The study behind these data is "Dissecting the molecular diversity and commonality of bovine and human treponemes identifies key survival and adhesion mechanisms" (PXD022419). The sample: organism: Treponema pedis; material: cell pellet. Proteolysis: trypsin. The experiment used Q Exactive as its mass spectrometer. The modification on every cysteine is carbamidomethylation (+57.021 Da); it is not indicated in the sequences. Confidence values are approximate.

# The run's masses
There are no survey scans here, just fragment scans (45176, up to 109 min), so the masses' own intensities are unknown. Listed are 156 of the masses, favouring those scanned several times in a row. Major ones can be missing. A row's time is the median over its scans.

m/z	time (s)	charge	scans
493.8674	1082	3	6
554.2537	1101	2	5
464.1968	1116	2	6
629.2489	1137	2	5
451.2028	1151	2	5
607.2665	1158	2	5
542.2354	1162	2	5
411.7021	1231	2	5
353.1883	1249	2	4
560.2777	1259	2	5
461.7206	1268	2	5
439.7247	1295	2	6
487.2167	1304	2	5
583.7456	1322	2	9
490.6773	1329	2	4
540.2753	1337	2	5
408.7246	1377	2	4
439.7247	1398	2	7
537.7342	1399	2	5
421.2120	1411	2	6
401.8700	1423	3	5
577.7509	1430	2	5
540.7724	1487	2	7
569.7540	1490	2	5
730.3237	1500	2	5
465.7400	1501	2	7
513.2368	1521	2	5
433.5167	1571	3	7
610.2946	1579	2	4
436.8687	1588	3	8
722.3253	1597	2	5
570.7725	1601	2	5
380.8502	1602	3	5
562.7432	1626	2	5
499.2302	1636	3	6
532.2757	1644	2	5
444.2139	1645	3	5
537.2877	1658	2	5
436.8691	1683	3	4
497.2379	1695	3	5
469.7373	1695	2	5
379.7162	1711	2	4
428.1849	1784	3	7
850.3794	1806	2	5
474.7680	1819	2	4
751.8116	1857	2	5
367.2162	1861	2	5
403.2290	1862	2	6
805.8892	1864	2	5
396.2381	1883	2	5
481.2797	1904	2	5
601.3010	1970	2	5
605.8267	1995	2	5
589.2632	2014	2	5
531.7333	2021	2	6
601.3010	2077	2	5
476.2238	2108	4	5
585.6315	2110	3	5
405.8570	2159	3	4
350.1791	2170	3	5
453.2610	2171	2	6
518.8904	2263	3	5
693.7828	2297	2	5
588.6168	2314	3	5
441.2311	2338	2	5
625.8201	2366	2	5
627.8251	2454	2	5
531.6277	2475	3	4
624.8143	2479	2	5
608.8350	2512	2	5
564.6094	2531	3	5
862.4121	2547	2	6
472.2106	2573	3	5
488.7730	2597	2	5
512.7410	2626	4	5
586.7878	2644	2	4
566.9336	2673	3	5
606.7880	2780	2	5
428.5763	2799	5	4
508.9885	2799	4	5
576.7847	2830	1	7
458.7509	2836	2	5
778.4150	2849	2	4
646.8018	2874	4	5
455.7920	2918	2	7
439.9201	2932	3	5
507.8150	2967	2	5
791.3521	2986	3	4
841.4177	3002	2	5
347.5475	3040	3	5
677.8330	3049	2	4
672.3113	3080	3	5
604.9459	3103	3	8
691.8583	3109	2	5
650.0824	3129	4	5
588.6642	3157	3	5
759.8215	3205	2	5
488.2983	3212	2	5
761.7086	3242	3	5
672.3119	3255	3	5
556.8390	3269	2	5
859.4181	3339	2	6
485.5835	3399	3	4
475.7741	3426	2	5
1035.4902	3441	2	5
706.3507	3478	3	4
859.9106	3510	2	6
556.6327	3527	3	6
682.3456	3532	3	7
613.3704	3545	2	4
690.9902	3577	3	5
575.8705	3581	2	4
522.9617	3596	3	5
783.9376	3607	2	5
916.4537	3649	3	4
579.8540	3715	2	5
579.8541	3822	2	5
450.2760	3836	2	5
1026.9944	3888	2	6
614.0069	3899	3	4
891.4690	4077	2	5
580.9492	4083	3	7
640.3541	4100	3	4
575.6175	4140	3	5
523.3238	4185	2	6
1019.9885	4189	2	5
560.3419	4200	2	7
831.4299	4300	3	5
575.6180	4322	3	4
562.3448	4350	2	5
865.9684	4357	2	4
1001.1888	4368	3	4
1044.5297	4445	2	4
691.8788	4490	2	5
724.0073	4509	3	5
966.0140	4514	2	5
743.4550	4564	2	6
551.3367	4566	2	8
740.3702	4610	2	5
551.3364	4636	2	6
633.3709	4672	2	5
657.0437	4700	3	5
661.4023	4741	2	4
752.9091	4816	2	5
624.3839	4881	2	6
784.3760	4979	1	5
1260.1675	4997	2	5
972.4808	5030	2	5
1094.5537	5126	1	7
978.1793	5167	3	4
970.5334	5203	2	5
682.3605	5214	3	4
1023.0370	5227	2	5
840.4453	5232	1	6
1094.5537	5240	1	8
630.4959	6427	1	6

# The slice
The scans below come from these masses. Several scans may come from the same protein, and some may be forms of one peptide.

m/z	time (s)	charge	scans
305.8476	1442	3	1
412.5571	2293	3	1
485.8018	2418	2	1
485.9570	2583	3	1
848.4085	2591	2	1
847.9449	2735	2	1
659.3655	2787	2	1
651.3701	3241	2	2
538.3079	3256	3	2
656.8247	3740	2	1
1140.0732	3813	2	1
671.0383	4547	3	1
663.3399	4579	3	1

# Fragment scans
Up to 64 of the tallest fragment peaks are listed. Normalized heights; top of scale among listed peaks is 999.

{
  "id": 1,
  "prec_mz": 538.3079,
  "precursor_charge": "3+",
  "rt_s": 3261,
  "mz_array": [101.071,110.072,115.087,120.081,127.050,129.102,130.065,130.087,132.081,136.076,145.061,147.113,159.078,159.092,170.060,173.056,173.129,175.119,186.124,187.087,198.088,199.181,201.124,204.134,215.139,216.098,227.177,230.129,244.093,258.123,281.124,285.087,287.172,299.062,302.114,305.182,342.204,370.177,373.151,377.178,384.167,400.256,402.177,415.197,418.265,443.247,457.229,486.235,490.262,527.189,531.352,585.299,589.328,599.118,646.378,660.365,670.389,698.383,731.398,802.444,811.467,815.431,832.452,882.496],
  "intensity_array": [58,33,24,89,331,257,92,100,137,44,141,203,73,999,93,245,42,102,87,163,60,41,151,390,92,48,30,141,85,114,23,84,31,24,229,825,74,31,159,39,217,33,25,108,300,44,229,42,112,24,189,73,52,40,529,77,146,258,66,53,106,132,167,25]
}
Labelled peaks:
- y1, 175.119
- y3, 377.178
- y4, 490.262
- y5, 589.328
- y6, 660.365
- y7, 731.398
- y8, 802.444
- b5, 585.299
- b6, 698.383
- b7, 811.467
- b8, 882.496
- a6, 670.389
Sequence: IRDEALIAAAVLSDR 90%
Probably mixed in: GDAWDIITGK, 2+, precursor 538.28. Ions: y1 147.113, b2 173.056, y2 204.134, b3 244.093, y3 305.182, y4 418.265, y5 531.352, y6 646.378, y7 832.452

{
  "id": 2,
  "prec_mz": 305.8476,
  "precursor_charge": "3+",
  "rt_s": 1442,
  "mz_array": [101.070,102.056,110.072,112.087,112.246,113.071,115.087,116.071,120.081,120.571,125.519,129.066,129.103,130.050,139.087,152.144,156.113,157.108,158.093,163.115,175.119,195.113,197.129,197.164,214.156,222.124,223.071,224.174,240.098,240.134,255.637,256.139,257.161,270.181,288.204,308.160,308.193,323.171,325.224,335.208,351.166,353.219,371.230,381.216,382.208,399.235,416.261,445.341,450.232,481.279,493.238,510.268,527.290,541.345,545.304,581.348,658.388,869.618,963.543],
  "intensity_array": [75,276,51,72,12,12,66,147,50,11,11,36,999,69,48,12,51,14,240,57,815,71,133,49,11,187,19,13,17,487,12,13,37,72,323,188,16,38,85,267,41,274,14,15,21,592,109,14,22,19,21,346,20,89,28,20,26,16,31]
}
Labelled peaks:
- y1, 175.119
- y2, 288.204
- y3, 416.261
- y4, 545.304
- y5, 658.388
- b3, 371.230
- y1-18, 157.108
- y1-17, 158.093
- y3-17, 399.235
- y4-18, 527.290
- b2-18, 240.134
- b2-18^2, 120.571
- b3-18, 353.219
- Imm-Q, 101.070
- Imm-E, 102.056
- Imm-R-17, 112.087
Sequence: KELEQLR 65% or EKLEQLR 35%
The fragments do not clearly separate these candidates.

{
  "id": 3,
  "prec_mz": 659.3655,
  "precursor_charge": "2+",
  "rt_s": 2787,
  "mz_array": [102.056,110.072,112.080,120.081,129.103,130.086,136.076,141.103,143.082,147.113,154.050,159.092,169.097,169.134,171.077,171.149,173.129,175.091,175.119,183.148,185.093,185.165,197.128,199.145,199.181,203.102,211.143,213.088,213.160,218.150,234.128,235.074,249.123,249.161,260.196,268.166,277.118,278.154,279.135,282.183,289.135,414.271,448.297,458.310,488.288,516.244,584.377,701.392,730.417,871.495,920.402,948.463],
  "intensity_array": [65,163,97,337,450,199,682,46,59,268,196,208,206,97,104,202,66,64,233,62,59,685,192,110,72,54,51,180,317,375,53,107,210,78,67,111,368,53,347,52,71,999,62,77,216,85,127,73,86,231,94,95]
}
Labelled peaks:
- y1, 147.113
- y2, 218.150
- y4, 414.271
- y6, 584.377
- b2, 213.160
- y1-18, 129.103
- y1-17, 130.086
- b3-18, 282.183
- a2, 185.165
- internal GIP, 268.166
- Imm-W, 159.092
Sequence: IVSM(ox)WTGIPVAK 99%

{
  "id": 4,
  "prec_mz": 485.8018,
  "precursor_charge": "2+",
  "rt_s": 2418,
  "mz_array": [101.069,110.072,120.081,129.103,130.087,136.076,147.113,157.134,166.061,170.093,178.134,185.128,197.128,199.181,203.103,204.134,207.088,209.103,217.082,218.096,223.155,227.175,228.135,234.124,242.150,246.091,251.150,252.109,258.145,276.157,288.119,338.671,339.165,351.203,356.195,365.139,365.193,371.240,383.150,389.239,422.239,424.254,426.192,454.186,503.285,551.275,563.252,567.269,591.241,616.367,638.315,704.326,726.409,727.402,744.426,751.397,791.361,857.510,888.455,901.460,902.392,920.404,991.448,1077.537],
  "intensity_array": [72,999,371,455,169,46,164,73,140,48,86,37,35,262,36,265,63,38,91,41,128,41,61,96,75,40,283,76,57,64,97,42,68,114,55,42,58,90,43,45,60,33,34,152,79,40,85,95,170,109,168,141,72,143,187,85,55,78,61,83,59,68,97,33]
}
Labelled peaks:
- y1, 147.113
- y2, 276.157
- y3, 389.239
- y4, 503.285
- y5, 616.367
- y6, 744.426
- y7, 857.510
- b2, 227.175
- y1-18, 129.103
- y1-17, 130.087
- y2-18, 258.145
- y6-18, 726.409
- y6-17, 727.402
- a2, 199.181
- internal QLN, 356.195
Sequence: ILQLNIEK 99%
Probably mixed in: LHNMAHLSEAFGK, 3+, precursor 485.58. Ions: y2 204.134, b2 251.150, y3 351.203, b3 365.193, y4 422.239, b5 567.269, y6 638.315, b6 704.326, y7 751.397, y8 888.455

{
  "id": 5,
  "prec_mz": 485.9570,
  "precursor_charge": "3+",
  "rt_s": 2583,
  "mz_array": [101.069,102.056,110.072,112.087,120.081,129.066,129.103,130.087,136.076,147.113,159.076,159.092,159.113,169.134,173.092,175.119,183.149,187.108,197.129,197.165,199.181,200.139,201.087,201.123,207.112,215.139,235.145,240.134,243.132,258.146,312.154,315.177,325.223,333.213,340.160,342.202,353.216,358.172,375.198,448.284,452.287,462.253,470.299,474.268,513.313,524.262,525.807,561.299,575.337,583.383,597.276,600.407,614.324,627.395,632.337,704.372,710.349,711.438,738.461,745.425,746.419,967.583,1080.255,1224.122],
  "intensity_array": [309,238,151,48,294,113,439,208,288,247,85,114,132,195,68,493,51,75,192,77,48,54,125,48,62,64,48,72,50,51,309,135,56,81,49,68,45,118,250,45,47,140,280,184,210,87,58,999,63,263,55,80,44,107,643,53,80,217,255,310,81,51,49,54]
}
Labelled peaks:
- y1, 175.119
- y3, 375.198
- y4, 474.268
- y5, 561.299
- y6, 632.337
- y7, 745.425
- b4, 470.299
- b5, 583.383
- b6, 711.438
- b8^2, 448.284
- y3-17, 358.172
- y6-18, 614.324
- b4-18, 452.287
- internal ASV-18, 240.134
- internal ASV, 258.146
- internal IVE, 342.202
- Imm-Q, 101.069
- Imm-E, 102.056
- Imm-R-17, 112.087
Sequence: KIVEIQLASVAER 99%

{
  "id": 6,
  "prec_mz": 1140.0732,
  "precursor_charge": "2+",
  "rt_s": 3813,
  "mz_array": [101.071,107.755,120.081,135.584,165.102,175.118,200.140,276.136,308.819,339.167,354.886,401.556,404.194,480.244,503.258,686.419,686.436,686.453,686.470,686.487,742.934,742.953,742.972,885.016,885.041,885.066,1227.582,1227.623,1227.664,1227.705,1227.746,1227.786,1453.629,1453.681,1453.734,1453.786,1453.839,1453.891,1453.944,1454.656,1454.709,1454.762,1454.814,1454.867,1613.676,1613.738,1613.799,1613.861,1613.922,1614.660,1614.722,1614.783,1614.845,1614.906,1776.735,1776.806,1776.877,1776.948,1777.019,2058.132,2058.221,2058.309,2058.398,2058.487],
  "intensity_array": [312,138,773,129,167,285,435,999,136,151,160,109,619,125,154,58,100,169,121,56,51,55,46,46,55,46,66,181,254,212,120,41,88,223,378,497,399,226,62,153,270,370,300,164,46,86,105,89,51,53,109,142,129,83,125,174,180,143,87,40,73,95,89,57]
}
Labelled peaks:
- y1, 175.118
- y6, 686.453
- y11, 1227.705
- y13, 1453.786
- y14, 1613.799
- y15, 1776.877
- b2, 276.136
- b3, 404.194
- b4, 503.258
- Imm-Q, 101.071
- Imm-F, 120.081
Sequence: FQQVYCPEPTVEDTIAILR 90%

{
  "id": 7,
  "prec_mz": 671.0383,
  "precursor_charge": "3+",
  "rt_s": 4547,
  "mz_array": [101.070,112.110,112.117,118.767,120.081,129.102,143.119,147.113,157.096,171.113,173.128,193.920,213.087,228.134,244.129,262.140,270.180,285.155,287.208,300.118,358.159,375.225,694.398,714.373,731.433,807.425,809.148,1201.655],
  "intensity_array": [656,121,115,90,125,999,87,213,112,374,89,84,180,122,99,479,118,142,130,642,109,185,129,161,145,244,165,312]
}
Labelled peaks:
- y1, 147.113
- y2, 262.140
- y3, 375.225
- y6, 731.433
- y10, 1201.655
- y14^2, 807.425
- b2, 171.113
- b3, 270.180
- y1-18, 129.102
- y2-18, 244.129
- a2, 143.119
- internal GVQ, 285.155
- internal PDS, 300.118
- internal LDE, 358.159
- Imm-Q, 101.070
Sequence: IGVQPDSILDELDKILDK 90%

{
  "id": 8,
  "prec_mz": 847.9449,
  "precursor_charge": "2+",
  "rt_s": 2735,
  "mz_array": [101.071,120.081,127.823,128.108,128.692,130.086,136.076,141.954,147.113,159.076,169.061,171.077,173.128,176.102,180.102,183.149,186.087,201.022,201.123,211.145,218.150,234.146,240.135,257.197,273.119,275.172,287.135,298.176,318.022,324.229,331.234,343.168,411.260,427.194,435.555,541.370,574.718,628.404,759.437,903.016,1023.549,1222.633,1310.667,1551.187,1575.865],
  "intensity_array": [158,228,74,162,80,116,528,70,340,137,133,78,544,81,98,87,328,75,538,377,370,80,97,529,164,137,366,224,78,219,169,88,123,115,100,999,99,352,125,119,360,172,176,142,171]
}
Labelled peaks:
- y1, 147.113
- y2, 218.150
- y3, 331.234
- y5, 541.370
- y6, 628.404
- y7, 759.437
- y9, 1023.549
- b2, 201.123
- y1-17, 130.086
- b3-18, 240.135
- a2, 173.128
- internal TG, 159.076
- internal PL-28, 183.149
- internal GQ, 186.087
- internal PL, 211.145
- internal GQS, 273.119
- internal TGQ, 287.135
- internal SPL, 298.176
- internal PLL, 324.229
- internal SPLL, 411.260
- Imm-Q, 101.071
- Imm-Y, 136.076
Sequence: VTGQSAQTYMSPLLAK 99%

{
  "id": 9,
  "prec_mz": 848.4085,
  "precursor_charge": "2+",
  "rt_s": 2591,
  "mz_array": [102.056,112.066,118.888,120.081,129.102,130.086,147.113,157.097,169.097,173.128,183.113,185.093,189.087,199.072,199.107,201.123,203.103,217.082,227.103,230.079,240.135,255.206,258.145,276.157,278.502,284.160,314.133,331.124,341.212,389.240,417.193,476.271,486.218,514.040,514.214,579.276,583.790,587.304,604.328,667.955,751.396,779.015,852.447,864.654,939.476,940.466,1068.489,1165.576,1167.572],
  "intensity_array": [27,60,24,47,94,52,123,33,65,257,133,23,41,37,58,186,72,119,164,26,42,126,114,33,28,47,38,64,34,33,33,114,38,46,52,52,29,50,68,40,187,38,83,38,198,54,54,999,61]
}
Labelled peaks:
- y1, 147.113
- y2, 276.157
- y3, 389.240
- y4, 476.271
- y5, 604.328
- y6, 751.396
- y7, 852.447
- y8, 939.476
- y10, 1165.576
- b2, 201.123
- b4, 417.193
- y1-18, 129.102
- y1-17, 130.086
- y2-18, 258.145
- y5-17, 587.304
- b2-18, 183.113
- b3-18, 284.160
- b5-17, 514.214
- a2, 173.128
- internal TT-18, 185.093
- internal ST, 189.087
- internal TD-18, 199.072
- internal PE-28, 199.107
- internal TT, 203.103
- internal TD, 217.082
- internal PE, 227.103
- internal DN, 230.079
- internal PES, 314.133
- internal TDN, 331.124
- Imm-E, 102.056
- Imm-F, 120.081
Sequence: VTTDNPESTFQSLEK 99%

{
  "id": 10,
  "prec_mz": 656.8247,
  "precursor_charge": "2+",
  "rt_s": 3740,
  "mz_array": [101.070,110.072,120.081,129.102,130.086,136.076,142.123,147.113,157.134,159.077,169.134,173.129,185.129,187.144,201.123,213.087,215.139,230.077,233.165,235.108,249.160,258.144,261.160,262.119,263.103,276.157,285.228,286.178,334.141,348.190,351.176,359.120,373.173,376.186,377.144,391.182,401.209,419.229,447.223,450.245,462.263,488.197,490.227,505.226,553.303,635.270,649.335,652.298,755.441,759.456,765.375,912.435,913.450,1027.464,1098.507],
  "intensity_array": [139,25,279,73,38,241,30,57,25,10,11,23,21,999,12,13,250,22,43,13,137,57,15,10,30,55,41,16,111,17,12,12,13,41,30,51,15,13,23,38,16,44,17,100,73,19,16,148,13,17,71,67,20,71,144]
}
Labelled peaks:
- y1, 147.113
- y2, 276.157
- y3, 391.182
- y4, 505.226
- y5, 652.298
- y6, 765.375
- y7, 912.435
- y8, 1027.464
- y9, 1098.507
- b2, 215.139
- b3, 286.178
- b4, 401.209
- y1-18, 129.102
- y1-17, 130.086
- y2-18, 258.144
- y3-18, 373.173
- y4-17, 488.197
- y5-17, 635.270
- a2, 187.144
- internal LA-28, 157.134
- internal LA, 185.129
- internal ND, 230.077
- internal FL-28, 233.165
- internal DF-28, 235.108
- internal FL, 261.160
- internal FN, 262.119
- internal DF, 263.103
- internal ADF, 334.141
- internal NDE, 359.120
- internal DFL, 376.186
- internal FND, 377.144
- internal LADF, 447.223
- internal LFND, 490.227
- Imm-F, 120.081
Sequence: TLADFLFNDEK 99%

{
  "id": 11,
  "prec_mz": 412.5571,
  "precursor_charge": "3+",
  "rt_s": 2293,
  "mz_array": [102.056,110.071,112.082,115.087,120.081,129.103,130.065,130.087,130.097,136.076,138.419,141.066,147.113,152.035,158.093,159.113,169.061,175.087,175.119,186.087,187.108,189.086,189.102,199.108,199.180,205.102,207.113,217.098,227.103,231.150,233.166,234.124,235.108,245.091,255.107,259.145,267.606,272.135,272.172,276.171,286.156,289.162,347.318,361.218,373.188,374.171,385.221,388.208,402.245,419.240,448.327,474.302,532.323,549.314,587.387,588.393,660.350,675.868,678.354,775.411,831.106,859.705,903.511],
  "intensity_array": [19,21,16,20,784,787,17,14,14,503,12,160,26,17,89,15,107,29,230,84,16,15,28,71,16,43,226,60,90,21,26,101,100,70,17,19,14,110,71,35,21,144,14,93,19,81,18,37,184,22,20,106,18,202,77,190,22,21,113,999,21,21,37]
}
Labelled peaks:
- y1, 175.119
- y2, 289.162
- y3, 402.245
- y4, 549.314
- y5, 678.354
- y6, 775.411
- y6^2, 388.208
- y7, 903.511
- b2, 186.087
- y2-17, 272.135
- y3-17, 385.221
- y5-18, 660.350
- b2-17, 169.061
- a2, 158.093
- internal PE-28, 199.108
- internal PE, 227.103
- internal FK, 276.171
- internal PEF, 374.171
- Imm-E, 102.056
- Imm-F, 120.081
Sequence: ANFKPEFLNR 99%

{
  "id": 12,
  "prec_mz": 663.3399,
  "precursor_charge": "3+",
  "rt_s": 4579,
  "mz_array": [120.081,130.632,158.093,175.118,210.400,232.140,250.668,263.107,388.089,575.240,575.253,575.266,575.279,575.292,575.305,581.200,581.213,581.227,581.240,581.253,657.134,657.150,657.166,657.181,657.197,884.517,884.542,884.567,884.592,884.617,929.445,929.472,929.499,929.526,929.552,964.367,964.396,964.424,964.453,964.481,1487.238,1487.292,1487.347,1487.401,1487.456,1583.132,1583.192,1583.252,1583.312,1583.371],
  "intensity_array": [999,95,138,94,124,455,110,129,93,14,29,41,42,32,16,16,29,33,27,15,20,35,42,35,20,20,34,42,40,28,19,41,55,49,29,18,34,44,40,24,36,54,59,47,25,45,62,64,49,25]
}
Labelled peaks: -
Sequence: none found

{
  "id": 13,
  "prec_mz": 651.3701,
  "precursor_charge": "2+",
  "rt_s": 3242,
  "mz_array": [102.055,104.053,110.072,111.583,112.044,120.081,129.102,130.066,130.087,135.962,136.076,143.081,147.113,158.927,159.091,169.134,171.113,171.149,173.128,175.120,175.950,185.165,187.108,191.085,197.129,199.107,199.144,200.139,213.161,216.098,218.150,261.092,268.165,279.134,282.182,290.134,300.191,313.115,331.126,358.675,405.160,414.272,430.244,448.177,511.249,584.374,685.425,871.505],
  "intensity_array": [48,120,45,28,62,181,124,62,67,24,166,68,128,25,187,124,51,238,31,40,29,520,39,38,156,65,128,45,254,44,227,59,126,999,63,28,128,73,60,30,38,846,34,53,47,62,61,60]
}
Against scan 3, the neutral mass is about 15.99 Da lighter. Shared peaks include that scan's b2, y1, y2, y4 and y6.
Labelled peaks:
- y1, 147.113
- y2, 218.150
- y4, 414.272
- y6, 584.374
- y7, 685.425
- y8, 871.505
- b2, 213.161
- b3, 300.191
- y1-18, 129.102
- y1-17, 130.087
- y2-18, 200.139
- b3-18, 282.182
- a2, 185.165
- internal PV-28, 169.134
- internal GI, 171.113
- internal VS, 187.108
- internal PV, 197.129
- internal GIP, 268.165
- internal SMW, 405.160
- Imm-M, 104.053
- Imm-W, 159.091
Sequence: IVSMWTGIPVAK 99%

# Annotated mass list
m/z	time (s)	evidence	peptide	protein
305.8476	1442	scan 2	KELEQLR (uncertain)	a variant or close relative of clpB, if the peptide is right
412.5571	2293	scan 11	ANFKPEFLNR	a variant or close relative of clpB
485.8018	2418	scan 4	ILQLNIEK	a variant or close relative of clpB
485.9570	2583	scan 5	KIVEIQLASVAER	a variant or close relative of clpB
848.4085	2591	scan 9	VTTDNPESTFQSLEK	a variant or close relative of clpB
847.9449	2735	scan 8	VTGQSAQTYMSPLLAK	a variant or close relative of clpB
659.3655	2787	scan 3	IVSM(ox)WTGIPVAK	clpB
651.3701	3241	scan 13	IVSMWTGIPVAK	clpB
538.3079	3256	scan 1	IRDEALIAAAVLSDR	a variant or close relative of clpB
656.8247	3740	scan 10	TLADFLFNDEK	a variant or close relative of clpB
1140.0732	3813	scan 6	FQQVYCPEPTVEDTIAILR	a variant or close relative of clpB
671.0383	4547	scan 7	IGVQPDSILDELDKILDK	a variant or close relative of clpB
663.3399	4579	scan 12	unlabelled	-

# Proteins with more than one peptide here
- Scans 1, 3, 4, 5, 6, 7, 8, 9, 10, 11 and 13: 10 peptides of Chaperone protein ClpB (clpB, A0AA87TF51, Treponema medium) or of its close relatives. Scan 2 may belong here too.